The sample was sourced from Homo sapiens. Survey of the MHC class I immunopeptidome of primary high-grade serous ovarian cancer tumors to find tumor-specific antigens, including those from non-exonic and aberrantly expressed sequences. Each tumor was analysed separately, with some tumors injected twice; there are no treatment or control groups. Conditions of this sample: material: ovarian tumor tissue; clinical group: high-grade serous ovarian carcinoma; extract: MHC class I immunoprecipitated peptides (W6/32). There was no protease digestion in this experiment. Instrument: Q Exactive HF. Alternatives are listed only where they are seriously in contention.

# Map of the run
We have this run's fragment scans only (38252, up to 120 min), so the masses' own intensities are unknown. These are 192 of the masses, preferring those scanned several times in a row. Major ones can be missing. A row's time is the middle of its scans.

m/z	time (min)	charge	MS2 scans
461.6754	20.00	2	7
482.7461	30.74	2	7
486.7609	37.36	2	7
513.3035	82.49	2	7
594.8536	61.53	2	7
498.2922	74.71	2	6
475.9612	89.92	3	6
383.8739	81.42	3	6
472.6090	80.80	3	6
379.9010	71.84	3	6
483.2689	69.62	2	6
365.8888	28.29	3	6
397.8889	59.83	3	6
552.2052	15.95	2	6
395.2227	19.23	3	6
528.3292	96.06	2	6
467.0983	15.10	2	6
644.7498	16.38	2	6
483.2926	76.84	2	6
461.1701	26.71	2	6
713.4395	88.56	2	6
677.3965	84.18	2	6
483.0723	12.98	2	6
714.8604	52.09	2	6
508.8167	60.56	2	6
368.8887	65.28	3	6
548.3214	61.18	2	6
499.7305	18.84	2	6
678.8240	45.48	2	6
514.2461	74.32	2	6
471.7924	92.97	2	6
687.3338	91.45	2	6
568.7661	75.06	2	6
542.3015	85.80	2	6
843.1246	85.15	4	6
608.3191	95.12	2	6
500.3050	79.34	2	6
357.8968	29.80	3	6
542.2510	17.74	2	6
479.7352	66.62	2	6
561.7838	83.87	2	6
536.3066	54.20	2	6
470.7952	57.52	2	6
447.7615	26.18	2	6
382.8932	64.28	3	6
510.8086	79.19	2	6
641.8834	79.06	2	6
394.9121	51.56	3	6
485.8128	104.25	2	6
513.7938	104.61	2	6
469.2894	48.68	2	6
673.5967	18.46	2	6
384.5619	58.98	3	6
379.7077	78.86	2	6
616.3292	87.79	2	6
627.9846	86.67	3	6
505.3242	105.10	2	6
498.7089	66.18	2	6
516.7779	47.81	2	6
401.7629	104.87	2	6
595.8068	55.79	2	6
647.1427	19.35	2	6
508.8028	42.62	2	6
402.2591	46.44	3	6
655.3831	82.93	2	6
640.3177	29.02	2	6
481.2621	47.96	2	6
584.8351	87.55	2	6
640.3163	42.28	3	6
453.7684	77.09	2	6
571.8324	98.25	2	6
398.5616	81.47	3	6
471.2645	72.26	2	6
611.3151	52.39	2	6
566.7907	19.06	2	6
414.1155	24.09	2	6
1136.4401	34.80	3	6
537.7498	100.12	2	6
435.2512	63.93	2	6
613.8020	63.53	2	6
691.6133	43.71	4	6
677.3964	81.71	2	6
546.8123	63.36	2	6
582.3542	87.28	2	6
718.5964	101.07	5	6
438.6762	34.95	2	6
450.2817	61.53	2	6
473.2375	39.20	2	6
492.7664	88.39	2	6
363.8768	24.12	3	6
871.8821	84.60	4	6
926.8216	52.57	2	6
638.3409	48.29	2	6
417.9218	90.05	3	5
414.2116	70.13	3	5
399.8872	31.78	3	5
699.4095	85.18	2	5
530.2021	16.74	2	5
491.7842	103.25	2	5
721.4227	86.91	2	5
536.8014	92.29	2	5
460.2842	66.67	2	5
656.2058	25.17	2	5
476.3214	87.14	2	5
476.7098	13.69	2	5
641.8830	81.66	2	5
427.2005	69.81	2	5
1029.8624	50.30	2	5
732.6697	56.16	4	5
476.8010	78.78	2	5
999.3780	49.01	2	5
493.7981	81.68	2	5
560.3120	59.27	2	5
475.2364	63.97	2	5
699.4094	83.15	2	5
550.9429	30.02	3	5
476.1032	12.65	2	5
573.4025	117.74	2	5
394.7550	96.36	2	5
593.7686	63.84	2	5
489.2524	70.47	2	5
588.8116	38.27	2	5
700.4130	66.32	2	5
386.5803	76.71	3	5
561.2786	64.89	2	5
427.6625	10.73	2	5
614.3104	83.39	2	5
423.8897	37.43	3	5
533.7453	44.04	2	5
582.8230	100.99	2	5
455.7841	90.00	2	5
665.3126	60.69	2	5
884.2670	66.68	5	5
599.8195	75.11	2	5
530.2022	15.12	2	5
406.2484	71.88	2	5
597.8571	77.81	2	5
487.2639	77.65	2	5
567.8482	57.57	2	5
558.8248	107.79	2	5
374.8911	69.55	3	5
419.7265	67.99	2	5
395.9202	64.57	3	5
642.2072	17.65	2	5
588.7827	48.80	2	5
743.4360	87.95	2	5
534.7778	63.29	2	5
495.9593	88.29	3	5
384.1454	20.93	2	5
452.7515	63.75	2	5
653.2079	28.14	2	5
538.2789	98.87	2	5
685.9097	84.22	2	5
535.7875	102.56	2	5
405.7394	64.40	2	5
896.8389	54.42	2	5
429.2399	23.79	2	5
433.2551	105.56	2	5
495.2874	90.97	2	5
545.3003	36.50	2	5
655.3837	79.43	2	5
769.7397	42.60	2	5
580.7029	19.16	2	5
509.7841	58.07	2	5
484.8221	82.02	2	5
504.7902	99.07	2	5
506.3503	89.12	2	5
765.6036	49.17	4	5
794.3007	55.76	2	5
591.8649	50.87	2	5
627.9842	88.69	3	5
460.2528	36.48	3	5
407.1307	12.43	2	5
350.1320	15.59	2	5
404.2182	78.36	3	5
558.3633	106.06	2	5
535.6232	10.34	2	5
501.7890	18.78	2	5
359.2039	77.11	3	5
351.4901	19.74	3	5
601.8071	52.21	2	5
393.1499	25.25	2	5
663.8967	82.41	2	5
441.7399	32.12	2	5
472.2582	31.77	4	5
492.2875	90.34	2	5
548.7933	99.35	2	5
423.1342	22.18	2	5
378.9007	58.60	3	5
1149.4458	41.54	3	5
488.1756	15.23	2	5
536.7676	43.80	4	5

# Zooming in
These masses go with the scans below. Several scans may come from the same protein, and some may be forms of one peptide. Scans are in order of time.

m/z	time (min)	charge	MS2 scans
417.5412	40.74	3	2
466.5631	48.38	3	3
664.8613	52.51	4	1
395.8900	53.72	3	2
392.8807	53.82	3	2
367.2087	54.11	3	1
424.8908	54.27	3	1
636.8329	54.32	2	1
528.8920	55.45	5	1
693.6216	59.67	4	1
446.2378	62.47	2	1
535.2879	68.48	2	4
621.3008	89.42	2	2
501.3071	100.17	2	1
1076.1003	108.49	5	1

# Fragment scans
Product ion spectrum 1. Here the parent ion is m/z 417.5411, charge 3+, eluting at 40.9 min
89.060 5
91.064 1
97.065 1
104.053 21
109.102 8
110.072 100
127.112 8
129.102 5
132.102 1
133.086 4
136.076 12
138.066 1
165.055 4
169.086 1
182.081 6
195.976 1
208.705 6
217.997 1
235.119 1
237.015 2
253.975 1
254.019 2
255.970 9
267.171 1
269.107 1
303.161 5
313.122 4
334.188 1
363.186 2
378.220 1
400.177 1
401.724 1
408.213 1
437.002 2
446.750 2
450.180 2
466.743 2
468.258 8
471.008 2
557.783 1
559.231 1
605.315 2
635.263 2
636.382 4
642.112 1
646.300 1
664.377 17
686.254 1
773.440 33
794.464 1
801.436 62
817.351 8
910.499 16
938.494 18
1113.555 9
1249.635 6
Shortlist:
1. HPVRDPVHMY | 99%
Protein: Chondroitin sulfate synthase 2 (CHPF, Q8IZ52)
Assigned peaks:
182.081 → y1
313.122 → y2
450.180 → y3
646.300 → y5
1113.555 → y9
235.119 → b2
334.188 → b3
605.315 → b5
303.161 → b5²⁺
801.436 → b7
938.494 → b8
773.440 → a7
910.499 → a8
269.107 → int HM
468.258 → int PVRD
664.377 → int PVRDPV
104.053 → immonium M
110.072 → immonium H
136.076 → immonium Y

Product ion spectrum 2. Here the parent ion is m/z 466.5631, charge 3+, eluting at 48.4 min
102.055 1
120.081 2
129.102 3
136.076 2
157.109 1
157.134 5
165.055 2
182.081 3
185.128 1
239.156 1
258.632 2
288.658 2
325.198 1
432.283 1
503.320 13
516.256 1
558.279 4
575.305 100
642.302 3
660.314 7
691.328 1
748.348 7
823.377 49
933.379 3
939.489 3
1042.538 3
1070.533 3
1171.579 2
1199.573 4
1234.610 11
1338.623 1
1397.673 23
Shortlist:
1. RRFDPARGMEY | 90%
Protein: Chondroitin sulfate synthase 2 (CHPF, Q8IZ52) (or a close relative)
Assigned peaks:
182.081 → y1
823.377 → y7
157.109 → b2²⁺
575.305 → b4
558.279 → b4-NH3
939.489 → b8-NH3
1070.533 → b9-NH3
1199.573 → b10-NH3
432.283 → a3
1397.673 → parent
325.198 → int PAR
516.256 → int RFDP
642.302 → int PARGME
102.055 → immonium E
120.081 → immonium F
136.076 → immonium Y

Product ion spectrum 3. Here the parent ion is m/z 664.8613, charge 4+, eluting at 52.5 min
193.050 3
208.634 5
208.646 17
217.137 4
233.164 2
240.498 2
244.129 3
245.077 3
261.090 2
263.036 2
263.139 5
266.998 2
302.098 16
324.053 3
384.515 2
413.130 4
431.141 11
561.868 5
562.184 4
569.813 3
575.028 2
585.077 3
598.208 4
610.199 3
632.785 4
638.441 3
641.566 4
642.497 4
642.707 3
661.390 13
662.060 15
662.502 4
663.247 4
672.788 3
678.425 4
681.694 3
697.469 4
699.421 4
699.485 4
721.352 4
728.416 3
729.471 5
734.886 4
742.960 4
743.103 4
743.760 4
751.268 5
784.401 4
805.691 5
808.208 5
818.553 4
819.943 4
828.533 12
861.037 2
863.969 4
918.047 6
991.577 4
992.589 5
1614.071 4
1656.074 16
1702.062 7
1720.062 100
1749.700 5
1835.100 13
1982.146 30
Shortlist:
1. [+42.0106]-SGDEMIFDPTM[+15.9949]SKKKKKKKKPF | 90%
Protein: Eukaryotic translation initiation factor 2 subunit 2 (EIF2S2, P20042)
Assigned peaks:
263.139 → y2
1720.062 → y14
1835.100 → y15
918.047 → y15²⁺
1982.146 → y16
991.577 → y16²⁺
661.390 → y16³⁺
302.098 → b3
431.141 → b4
562.184 → b5
1656.074 → y14-CH4SO
1702.062 → y14-H2O
413.130 → b4-H2O
245.077 → int DE
261.090 → int EM

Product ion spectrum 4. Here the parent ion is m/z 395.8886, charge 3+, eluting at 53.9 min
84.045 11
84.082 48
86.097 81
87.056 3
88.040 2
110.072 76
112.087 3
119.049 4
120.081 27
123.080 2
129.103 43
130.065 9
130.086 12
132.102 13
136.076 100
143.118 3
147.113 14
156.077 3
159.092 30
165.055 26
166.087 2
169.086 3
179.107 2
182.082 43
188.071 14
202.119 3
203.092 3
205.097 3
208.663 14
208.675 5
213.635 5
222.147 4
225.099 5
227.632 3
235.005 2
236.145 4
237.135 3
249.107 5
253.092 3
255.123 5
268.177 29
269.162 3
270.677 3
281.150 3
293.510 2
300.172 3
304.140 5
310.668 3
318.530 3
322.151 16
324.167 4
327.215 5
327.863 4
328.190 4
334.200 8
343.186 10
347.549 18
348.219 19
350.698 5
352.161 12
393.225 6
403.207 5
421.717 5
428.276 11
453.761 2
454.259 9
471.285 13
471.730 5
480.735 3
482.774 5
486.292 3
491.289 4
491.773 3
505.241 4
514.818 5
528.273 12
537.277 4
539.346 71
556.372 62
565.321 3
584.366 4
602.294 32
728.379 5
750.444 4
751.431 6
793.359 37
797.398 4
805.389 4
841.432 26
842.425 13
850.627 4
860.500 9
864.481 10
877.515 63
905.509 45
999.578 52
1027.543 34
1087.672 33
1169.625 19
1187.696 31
Shortlist:
1. KRWLPSHVY | 99%
Protein: Prostate tumor-overexpressed gene 1 protein (PTOV1, Q86YD1)
Assigned peaks:
182.082 → y1
281.150 → y2
505.241 → y4
602.294 → y5
471.285 → b3
236.145 → b3²⁺
584.366 → b4
905.509 → b7
268.177 → b2-NH3
454.259 → b3-NH3
227.632 → b3-NH3²⁺
750.444 → b6-H2O
751.431 → b6-NH3
556.372 → a4
877.515 → a7
304.140 → int PSH-H2O
322.151 → int PSH
324.167 → int SHV
84.082 → immonium K-NH3
86.097 → immonium L/I
110.072 → immonium H
112.087 → immonium R-NH3
136.076 → immonium Y
159.092 → immonium W

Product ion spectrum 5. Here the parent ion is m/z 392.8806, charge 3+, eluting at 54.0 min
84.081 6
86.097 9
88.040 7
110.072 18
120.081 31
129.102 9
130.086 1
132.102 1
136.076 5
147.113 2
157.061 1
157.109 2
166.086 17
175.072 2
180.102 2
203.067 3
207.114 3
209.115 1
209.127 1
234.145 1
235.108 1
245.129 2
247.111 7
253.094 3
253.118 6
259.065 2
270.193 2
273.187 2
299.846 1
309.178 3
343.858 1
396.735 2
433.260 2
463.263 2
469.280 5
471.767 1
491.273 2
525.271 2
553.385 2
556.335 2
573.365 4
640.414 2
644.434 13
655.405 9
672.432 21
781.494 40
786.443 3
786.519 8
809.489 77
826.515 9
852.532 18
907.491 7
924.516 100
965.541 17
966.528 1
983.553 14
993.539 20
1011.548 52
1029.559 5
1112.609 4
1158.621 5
Shortlist:
1. RRFLVHDSF | 99%
Protein: Basement membrane-specific heparan sulfate proteoglycan core protein (HSPG2, P98160)
Assigned peaks:
166.086 → y1
253.118 → y2
157.109 → b2²⁺
573.365 → b4
672.432 → b5
809.489 → b6
924.516 → b7
1011.548 → b8
235.108 → y2-H2O
556.335 → b4-NH3
655.405 → b5-NH3
396.735 → b6-NH3²⁺
907.491 → b7-NH3
993.539 → b8-H2O
644.434 → a5
781.494 → a6
983.553 → a8
175.072 → int DS-CO
203.067 → int DS
253.094 → int HD
86.097 → immonium L/I
88.040 → immonium D
110.072 → immonium H
120.081 → immonium F

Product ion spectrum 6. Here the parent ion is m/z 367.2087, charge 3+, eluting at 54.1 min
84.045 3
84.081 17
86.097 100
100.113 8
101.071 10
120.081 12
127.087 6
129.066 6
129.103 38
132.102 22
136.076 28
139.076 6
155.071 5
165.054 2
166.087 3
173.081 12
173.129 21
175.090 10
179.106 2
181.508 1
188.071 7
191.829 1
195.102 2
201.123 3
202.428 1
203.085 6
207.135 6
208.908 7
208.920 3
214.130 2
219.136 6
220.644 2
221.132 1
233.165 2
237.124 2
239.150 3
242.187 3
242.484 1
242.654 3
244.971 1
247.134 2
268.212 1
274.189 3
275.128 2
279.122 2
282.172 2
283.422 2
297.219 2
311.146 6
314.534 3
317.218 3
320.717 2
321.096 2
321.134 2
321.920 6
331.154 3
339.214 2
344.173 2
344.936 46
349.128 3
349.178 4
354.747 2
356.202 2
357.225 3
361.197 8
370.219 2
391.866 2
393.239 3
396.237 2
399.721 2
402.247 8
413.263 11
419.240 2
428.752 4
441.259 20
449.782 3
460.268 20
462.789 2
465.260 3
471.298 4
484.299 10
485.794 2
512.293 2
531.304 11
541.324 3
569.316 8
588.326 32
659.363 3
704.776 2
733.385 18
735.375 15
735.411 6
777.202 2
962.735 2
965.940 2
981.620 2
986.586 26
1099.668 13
Shortlist:
1. GRVGAAGAVRW | 99%
Protein: Obscurin-like protein 1 (OBSL1, O75147)
Assigned peaks:
361.197 → y2
460.268 → y3
531.304 → y4
588.326 → y5
659.363 → y6
214.130 → b2
370.219 → b4
441.259 → b5
221.132 → b5²⁺
512.293 → b6
569.316 → b7
344.173 → y2-NH3
413.263 → a5
484.299 → a6
541.324 → a7

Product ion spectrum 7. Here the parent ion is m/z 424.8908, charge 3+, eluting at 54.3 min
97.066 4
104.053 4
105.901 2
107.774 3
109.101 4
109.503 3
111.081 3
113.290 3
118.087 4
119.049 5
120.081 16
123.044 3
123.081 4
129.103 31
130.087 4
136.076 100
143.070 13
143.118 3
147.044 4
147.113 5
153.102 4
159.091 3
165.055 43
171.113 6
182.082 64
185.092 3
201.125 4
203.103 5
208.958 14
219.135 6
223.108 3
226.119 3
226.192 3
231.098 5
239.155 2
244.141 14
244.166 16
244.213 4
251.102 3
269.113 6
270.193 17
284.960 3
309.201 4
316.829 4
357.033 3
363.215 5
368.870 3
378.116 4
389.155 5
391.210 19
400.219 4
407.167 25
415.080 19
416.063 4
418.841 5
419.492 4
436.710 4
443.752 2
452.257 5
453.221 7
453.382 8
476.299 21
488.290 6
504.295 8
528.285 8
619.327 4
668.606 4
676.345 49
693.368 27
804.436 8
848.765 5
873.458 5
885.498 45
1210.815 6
Shortlist:
1. SRFLGDKVTSY | 99%
Protein: Basement membrane-specific heparan sulfate proteoglycan core protein (HSPG2, P98160)
Assigned peaks:
182.082 → y1
269.113 → y2
244.141 → b2
391.210 → b3
504.295 → b4
676.345 → b6
804.436 → b7
452.257 → b8²⁺
251.102 → y2-H2O
885.498 → b8-H2O
363.215 → a3
476.299 → a4
143.118 → int LG-CO
171.113 → int LG
201.125 → int VT
400.219 → int GDKV
120.081 → immonium F
136.076 → immonium Y

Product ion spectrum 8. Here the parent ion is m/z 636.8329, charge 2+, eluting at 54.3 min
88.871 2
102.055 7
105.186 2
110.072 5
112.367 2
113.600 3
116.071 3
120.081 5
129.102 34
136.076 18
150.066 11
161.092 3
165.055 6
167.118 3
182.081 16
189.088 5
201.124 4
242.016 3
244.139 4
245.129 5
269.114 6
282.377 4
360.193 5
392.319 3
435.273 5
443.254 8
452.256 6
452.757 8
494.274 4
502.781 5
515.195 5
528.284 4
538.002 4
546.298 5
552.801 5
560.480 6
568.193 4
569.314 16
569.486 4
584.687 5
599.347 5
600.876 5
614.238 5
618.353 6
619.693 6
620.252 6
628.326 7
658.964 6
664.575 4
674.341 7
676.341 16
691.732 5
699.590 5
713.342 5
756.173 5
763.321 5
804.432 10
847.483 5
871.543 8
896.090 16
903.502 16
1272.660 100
Same neutral mass as scan 7, in a different charge state and at about the same time. Shared peaks include that scan's b2, b6, b7, b8²⁺, y1 and y2.
Shortlist:
1. SRFLGDKVTSY | 99%
Protein: Basement membrane-specific heparan sulfate proteoglycan core protein (HSPG2, P98160)
Assigned peaks:
182.081 → y1
269.114 → y2
244.139 → b2
676.341 → b6
804.432 → b7
903.502 → b8
452.256 → b8²⁺
502.781 → b9²⁺
546.298 → b10²⁺
443.254 → b8-H2O²⁺
494.274 → b9-NH3²⁺
628.326 → parent-NH3²⁺
1272.660 → parent
120.081 → immonium F
136.076 → immonium Y

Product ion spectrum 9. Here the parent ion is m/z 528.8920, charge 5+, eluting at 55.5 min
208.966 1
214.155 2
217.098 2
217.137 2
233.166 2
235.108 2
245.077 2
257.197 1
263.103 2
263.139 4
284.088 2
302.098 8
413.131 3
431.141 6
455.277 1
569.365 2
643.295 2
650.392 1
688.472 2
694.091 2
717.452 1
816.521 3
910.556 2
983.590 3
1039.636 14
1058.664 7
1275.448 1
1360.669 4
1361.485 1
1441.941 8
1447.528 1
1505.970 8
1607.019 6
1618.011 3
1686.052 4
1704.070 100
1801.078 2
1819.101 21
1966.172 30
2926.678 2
Compared with scan 3, the neutral mass is about 15.99 Da lighter. The peaks in common include scan 3's b3, b4 and y2. Moved by the same mass, divided by the ion's charge: that scan's y14 to 1704.070, y15 to 1819.101, y16 to 1966.172, y16²⁺ to 983.590.
Shortlist:
1. [+42.0106]-SGDEMIFDPTMSKKKKKKKKPF | 90%
Protein: Eukaryotic translation initiation factor 2 subunit 2 (EIF2S2, P20042)
Assigned peaks:
263.139 → y2
1505.970 → y12
1607.019 → y13
1704.070 → y14
1819.101 → y15
1966.172 → y16
983.590 → y16²⁺
302.098 → b3
431.141 → b4
1686.052 → y14-H2O
1801.078 → y15-H2O
284.088 → b3-H2O
413.131 → b4-H2O
235.108 → int FD-CO
245.077 → int DE
257.197 → int KK
263.103 → int FD

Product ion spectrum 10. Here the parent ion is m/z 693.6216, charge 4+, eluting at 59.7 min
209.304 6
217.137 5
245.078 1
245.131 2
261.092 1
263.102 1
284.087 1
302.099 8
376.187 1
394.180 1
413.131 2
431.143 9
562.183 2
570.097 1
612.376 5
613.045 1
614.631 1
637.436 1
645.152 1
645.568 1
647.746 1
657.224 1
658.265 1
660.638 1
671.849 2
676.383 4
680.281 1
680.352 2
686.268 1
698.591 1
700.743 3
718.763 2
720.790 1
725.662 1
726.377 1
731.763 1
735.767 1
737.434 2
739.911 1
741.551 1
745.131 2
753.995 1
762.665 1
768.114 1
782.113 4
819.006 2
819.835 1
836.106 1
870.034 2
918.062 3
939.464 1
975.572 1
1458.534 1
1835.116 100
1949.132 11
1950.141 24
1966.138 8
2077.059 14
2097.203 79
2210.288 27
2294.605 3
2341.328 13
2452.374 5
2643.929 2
Against scan 9, this peptide measures about 131.03 Da heavier. The peaks in common include scan 9's b3 and b4. Shifted by that mass: scan 9's y2 to 394.180 (y3 here), y14 to 1835.116 (y15 here), y15 to 1950.141 (y16 here), y16 to 2097.203 (y17 here).
Shortlist:
1. [+42.0106]-SGDEMIFDPTMSKKKKKKKKPFM | 90%
Protein: Eukaryotic translation initiation factor 2 subunit 2 (EIF2S2, P20042)
Assigned peaks:
394.180 → y3
819.006 → y13²⁺
1835.116 → y15
918.062 → y15²⁺
612.376 → y15³⁺
1950.141 → y16
975.572 → y16²⁺
2097.203 → y17
2210.288 → y18
737.434 → y18³⁺
2341.328 → y19
302.099 → b3
431.143 → b4
562.183 → b5
2452.374 → y20-H2O
284.087 → b3-H2O
413.131 → b4-H2O
217.137 → int MI-CO
245.078 → int DE
245.131 → int MI
261.092 → int EM
263.102 → int FD
376.187 → int IFD

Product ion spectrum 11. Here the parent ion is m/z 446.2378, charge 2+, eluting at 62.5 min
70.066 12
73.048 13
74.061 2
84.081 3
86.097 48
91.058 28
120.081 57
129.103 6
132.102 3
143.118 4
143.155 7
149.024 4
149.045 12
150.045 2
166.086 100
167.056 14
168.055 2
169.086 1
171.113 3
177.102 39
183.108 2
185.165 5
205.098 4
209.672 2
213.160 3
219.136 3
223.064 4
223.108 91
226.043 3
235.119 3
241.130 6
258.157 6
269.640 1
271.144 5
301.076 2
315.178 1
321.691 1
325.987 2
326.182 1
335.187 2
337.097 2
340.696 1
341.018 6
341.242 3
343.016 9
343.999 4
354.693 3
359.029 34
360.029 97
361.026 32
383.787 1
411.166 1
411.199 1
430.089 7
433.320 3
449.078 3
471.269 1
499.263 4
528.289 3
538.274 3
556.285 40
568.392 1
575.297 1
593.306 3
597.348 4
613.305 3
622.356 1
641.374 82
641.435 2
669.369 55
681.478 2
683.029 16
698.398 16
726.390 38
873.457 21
Shortlist:
1. TRGPSGLGF | 99%
Protein: Synaptojanin-2-binding protein (SYNJ2BP, P57105)
Assigned peaks:
166.086 → y1
223.108 → y2
258.157 → b2
315.178 → b3
499.263 → b5
556.285 → b6
669.369 → b7
335.187 → b7²⁺
726.390 → b8
205.098 → y2-H2O
241.130 → b2-NH3
538.274 → b6-H2O
269.640 → b6-H2O²⁺
326.182 → b7-H2O²⁺
354.693 → b8-H2O²⁺
74.061 → a1
471.269 → a5
528.289 → a6
641.374 → a7
698.398 → a8
143.118 → int GL-CO
171.113 → int GL
70.066 → immonium P
86.097 → immonium L/I
120.081 → immonium F

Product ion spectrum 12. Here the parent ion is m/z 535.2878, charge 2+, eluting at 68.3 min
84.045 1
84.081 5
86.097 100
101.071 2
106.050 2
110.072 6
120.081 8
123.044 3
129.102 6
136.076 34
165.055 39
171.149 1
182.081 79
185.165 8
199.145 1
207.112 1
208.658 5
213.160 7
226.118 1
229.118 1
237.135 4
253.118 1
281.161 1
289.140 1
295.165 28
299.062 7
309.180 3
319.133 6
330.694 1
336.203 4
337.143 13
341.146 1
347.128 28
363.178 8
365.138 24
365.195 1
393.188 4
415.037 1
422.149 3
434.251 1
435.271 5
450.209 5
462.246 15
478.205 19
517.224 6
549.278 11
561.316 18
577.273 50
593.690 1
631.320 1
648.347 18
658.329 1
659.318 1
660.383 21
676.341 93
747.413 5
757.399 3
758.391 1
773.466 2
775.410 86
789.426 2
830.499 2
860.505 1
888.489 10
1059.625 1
Shortlist:
1. DPQHVVVLY | 99%
Protein: Tensin-2 (TNS2, Q63HR2)
Assigned peaks:
182.081 → y1
295.165 → y2
341.146 → b3
478.205 → b4
577.273 → b5
289.140 → b5²⁺
676.341 → b6
775.410 → b7
888.489 → b8
658.329 → b6-H2O
659.318 → b6-NH3
757.399 → b7-H2O
450.209 → a4
549.278 → a5
648.347 → a6
747.413 → a7
860.505 → a8
171.149 → int VV-CO
185.165 → int VL-CO
199.145 → int VV
213.160 → int VL
226.118 → int PQ
237.135 → int HV
336.203 → int HVV
363.178 → int PQH
365.195 → int QHV
435.271 → int HVVV
462.246 → int PQHV
561.316 → int PQHVV
660.383 → int PQHVVV
84.045 → immonium Q-NH3
86.097 → immonium L/I
101.071 → immonium Q
110.072 → immonium H
136.076 → immonium Y

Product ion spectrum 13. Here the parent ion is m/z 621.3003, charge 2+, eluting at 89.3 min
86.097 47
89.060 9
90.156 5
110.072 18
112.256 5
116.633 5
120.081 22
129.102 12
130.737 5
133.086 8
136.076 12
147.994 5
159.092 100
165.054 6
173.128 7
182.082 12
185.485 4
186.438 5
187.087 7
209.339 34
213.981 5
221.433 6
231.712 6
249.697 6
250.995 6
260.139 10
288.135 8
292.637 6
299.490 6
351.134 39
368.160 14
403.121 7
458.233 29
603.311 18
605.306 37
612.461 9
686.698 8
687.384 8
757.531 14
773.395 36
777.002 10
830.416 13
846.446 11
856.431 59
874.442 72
Shortlist:
1. SRVDFPATWY | 99%
Protein: Obscurin-like protein 1 (OBSL1, O75147)
Assigned peaks:
182.082 → y1
368.160 → y2
458.233 → b4
605.306 → b5
773.395 → b7
874.442 → b8
856.431 → b8-H2O
846.446 → a8
260.139 → int TW-CO
288.135 → int TW
120.081 → immonium F
136.076 → immonium Y
159.092 → immonium W

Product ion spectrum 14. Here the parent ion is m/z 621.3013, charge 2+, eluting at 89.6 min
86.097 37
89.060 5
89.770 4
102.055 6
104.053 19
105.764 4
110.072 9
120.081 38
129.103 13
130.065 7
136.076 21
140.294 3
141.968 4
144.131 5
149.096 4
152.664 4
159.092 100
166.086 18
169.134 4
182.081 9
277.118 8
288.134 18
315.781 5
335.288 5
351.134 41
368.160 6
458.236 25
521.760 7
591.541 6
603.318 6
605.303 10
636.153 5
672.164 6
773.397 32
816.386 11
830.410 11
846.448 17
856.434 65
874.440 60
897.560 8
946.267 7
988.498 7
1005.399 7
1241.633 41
The same precursor as scan 13 and at about the same time. The peaks in common include scan 13's b4, b5, b7, b8, y1 and y2.
Shortlist:
1. SRVDFPATWY | 99%
Protein: Obscurin-like protein 1 (OBSL1, O75147)
Assigned peaks:
182.081 → y1
368.160 → y2
458.236 → b4
605.303 → b5
773.397 → b7
874.440 → b8
856.434 → b8-H2O
521.760 → b9-H2O²⁺
846.448 → a8
288.134 → int TW
120.081 → immonium F
136.076 → immonium Y
159.092 → immonium W

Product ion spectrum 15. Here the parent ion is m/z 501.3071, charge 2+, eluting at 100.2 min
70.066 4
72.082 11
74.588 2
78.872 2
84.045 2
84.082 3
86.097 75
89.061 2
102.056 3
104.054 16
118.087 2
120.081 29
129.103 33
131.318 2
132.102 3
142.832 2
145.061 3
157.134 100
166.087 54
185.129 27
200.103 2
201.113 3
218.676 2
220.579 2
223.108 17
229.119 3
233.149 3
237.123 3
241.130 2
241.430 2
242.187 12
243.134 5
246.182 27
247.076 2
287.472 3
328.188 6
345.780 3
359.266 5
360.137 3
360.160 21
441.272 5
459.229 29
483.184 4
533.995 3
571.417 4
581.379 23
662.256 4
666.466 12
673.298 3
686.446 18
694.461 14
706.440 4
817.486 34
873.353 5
Shortlist:
1. AIMDIVIKV | 99%
Protein: Eukaryotic translation initiation factor 2-alpha kinase 3 (EIF2AK3, Q9NZJ5)
Assigned peaks:
118.087 → y1
246.182 → y2
359.266 → y3
571.417 → y5
686.446 → y6
817.486 → y7
185.129 → b2
157.134 → a2
229.119 → int DI
242.187 → int IK
247.076 → int MD
328.188 → int DIV
360.160 → int IMD
441.272 → int DIVI
459.229 → int MDIV
72.082 → immonium V
84.082 → immonium K-NH3
86.097 → immonium L/I
104.054 → immonium M

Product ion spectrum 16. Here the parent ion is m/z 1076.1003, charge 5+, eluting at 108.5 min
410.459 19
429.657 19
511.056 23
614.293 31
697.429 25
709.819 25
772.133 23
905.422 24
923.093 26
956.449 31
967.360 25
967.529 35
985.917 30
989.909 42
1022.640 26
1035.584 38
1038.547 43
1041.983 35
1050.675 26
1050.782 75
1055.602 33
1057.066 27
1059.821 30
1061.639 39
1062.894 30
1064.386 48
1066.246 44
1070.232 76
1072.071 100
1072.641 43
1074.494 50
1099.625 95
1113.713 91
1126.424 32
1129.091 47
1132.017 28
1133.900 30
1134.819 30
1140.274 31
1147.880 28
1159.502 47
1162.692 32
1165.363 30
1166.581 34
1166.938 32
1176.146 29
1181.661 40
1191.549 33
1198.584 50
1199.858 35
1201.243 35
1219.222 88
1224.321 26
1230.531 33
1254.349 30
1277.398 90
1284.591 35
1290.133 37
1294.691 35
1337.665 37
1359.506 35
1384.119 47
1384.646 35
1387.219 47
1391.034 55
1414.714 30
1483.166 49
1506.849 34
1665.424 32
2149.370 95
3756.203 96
Shortlist: unidentified

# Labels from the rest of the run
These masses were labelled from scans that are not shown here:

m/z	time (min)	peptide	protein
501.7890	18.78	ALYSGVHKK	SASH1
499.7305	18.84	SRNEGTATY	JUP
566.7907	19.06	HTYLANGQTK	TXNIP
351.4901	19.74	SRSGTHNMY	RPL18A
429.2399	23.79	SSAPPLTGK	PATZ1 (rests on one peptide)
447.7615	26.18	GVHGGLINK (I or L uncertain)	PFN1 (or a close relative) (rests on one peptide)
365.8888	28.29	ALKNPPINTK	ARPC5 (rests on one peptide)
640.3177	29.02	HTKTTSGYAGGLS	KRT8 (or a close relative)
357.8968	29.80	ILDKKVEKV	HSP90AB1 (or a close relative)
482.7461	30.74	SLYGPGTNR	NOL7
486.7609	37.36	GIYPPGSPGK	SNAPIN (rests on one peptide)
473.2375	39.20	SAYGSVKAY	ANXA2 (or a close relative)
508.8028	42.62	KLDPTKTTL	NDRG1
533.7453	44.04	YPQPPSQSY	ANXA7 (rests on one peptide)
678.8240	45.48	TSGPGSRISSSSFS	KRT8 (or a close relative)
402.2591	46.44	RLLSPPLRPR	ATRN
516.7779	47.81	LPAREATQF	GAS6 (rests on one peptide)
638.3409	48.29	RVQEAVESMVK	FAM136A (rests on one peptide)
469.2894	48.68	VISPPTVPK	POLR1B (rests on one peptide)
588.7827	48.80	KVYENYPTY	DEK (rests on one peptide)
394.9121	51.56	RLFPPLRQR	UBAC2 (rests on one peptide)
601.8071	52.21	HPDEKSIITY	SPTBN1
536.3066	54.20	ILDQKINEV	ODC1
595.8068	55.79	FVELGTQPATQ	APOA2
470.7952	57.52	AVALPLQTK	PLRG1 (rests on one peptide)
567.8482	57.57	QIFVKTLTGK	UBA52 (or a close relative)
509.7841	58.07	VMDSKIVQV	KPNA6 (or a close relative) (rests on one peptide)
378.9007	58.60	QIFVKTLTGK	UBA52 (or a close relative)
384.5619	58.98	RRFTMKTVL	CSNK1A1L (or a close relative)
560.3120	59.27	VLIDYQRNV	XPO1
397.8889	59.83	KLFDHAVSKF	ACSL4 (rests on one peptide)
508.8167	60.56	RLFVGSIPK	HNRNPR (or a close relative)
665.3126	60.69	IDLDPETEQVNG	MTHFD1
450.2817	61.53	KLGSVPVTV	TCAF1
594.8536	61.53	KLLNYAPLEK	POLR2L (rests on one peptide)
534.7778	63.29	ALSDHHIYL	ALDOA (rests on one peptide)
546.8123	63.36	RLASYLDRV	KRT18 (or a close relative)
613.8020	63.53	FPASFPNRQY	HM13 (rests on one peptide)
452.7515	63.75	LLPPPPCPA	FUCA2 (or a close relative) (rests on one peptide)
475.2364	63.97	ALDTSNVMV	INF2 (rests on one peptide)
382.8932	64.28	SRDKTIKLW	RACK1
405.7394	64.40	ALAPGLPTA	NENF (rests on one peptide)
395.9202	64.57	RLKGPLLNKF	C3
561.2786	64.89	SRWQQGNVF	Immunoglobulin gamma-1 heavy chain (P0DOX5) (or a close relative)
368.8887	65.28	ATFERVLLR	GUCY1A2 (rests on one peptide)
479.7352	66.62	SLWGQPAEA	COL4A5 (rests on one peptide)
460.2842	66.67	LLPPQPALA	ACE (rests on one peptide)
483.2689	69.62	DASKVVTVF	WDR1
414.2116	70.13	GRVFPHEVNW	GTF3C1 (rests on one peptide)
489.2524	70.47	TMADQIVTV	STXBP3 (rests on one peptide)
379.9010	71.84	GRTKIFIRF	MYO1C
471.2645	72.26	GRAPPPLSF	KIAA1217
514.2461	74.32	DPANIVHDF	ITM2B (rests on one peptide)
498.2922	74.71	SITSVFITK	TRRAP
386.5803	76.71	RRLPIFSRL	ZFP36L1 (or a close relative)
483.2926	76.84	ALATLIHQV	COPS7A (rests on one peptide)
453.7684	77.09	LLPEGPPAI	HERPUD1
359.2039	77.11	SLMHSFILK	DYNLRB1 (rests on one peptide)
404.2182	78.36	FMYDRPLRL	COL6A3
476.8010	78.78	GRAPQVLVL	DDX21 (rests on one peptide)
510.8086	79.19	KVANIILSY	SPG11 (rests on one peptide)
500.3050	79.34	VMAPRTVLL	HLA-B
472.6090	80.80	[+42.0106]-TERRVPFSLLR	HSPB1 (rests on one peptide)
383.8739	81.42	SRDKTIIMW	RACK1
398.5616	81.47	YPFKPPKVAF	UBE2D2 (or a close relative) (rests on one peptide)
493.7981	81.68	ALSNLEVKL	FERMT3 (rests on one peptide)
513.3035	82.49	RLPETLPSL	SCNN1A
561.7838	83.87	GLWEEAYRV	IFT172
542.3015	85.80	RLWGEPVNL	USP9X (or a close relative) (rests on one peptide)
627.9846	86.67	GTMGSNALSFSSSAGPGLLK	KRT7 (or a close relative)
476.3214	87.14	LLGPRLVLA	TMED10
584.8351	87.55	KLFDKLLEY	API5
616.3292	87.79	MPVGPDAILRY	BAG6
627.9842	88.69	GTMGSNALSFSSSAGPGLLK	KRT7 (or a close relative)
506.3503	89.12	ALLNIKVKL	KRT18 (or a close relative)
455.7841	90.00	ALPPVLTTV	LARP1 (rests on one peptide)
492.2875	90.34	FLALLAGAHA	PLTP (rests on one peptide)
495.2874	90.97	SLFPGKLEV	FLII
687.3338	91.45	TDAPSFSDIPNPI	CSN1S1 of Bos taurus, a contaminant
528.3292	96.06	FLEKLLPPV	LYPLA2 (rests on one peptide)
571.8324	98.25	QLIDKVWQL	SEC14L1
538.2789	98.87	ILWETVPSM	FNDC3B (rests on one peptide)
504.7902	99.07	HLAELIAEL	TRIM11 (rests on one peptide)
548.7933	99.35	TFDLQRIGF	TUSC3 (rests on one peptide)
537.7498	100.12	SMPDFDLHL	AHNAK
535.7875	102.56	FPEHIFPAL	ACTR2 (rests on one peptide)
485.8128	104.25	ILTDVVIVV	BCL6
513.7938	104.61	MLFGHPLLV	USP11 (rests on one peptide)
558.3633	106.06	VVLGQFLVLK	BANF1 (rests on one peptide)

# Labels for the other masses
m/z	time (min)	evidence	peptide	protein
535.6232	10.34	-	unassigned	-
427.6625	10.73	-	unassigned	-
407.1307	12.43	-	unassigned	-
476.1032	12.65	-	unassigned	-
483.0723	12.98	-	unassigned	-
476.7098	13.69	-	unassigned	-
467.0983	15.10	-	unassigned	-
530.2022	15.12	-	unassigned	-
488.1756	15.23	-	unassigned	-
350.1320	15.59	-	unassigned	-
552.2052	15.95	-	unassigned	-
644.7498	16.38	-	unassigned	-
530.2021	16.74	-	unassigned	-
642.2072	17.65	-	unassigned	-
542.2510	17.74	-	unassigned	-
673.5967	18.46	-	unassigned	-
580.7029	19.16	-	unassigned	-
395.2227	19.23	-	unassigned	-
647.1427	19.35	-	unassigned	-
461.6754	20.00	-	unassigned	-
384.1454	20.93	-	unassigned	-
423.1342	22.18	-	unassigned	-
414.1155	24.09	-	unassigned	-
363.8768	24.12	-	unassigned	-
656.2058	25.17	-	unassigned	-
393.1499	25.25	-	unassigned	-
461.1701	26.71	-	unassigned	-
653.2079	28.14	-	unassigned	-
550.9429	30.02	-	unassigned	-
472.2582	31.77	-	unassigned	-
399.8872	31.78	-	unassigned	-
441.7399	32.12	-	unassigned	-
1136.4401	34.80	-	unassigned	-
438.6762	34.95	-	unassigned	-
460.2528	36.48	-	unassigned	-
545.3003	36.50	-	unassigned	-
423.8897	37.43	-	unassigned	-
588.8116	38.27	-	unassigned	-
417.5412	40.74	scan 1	HPVRDPVHMY	CHPF
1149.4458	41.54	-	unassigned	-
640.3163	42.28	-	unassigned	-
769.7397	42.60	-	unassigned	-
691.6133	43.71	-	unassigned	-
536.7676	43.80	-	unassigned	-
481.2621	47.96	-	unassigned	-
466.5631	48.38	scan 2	RRFDPARGMEY	CHPF (or a close relative)
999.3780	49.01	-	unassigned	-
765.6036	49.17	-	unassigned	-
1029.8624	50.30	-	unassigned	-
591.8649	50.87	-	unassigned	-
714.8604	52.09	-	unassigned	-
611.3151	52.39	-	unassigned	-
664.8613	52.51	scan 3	[+42.0106]-SGDEMIFDPTM[+15.9949]SKKKKKKKKPF	EIF2S2
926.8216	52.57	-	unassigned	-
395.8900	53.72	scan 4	KRWLPSHVY	PTOV1
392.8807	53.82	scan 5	RRFLVHDSF	HSPG2
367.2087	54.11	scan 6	GRVGAAGAVRW	OBSL1
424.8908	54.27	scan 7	SRFLGDKVTSY	HSPG2
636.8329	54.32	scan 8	SRFLGDKVTSY	HSPG2
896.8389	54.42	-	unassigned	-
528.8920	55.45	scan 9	[+42.0106]-SGDEMIFDPTMSKKKKKKKKPF	EIF2S2
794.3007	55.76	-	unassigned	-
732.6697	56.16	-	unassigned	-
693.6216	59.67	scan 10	[+42.0106]-SGDEMIFDPTMSKKKKKKKKPFM	EIF2S2
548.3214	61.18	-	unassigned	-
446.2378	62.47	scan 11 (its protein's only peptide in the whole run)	TRGPSGLGF	SYNJ2BP (rests on one peptide)
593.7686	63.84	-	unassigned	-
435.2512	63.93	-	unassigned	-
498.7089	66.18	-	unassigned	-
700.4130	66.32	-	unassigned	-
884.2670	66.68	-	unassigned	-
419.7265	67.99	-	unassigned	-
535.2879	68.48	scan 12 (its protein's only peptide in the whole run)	DPQHVVVLY	TNS2 (rests on one peptide)
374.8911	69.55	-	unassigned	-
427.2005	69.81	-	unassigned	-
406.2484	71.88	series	likely a PEG-type polymer or detergent, in a series with steps of C2H4O	-
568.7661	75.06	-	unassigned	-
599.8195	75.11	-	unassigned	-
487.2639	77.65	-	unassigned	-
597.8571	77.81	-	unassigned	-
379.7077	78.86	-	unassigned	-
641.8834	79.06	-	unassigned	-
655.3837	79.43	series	likely a PEG-type polymer or detergent, in a series with steps of C2H4O	-
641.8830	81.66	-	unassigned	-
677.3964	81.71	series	likely a PEG-type polymer or detergent, in a series with steps of C2H4O	-
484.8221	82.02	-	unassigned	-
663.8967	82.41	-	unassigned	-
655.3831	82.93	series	likely a PEG-type polymer or detergent, in a series with steps of C2H4O	-
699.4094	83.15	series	likely a PEG-type polymer or detergent, in a series with steps of C2H4O	-
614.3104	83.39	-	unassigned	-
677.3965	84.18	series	likely a PEG-type polymer or detergent, in a series with steps of C2H4O	-
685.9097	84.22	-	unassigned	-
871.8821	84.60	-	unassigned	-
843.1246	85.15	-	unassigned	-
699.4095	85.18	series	likely a PEG-type polymer or detergent, in a series with steps of C2H4O	-
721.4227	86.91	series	likely a PEG-type polymer or detergent, in a series with steps of C2H4O	-
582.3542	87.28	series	likely a PEG-type polymer or detergent, in a series with steps of C2H4O	-
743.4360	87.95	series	likely a PEG-type polymer or detergent, in a series with steps of C2H4O	-
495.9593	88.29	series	likely a PEG-type polymer or detergent, in a series with steps of C2H4O	-
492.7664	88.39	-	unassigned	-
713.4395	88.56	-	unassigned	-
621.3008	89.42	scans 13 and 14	SRVDFPATWY	OBSL1
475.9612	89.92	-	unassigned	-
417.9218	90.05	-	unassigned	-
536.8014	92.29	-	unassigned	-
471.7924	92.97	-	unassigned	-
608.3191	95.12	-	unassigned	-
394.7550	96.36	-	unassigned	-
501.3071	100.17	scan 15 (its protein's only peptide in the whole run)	AIMDIVIKV	EIF2AK3 (rests on one peptide)
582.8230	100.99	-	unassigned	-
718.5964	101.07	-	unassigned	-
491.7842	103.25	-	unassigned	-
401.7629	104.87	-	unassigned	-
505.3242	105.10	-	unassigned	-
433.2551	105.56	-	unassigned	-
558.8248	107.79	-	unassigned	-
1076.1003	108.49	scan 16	unassigned	-
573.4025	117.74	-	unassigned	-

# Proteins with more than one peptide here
- Scans 1 and 2: 2 peptides of Chondroitin sulfate synthase 2 (CHPF, Q8IZ52). These scans cover residues 325-334 and 453-463 of its 775 residues. 1 of the peptides could also come from a close relative.
- Scans 3, 9 and 10: 2 peptides of Eukaryotic translation initiation factor 2 subunit 2 (EIF2S2, P20042). These scans cover residues 2-24 of its 333 residues.
- Scans 5, 7 and 8: 2 peptides of Basement membrane-specific heparan sulfate proteoglycan core protein (HSPG2, P98160). These scans cover residues 587-595 and 995-1005 of its 4391 residues.
- Scans 6, 13 and 14: 2 peptides of Obscurin-like protein 1 (OBSL1, O75147). These scans cover residues 741-750 and 1473-1483 of its 1896 residues.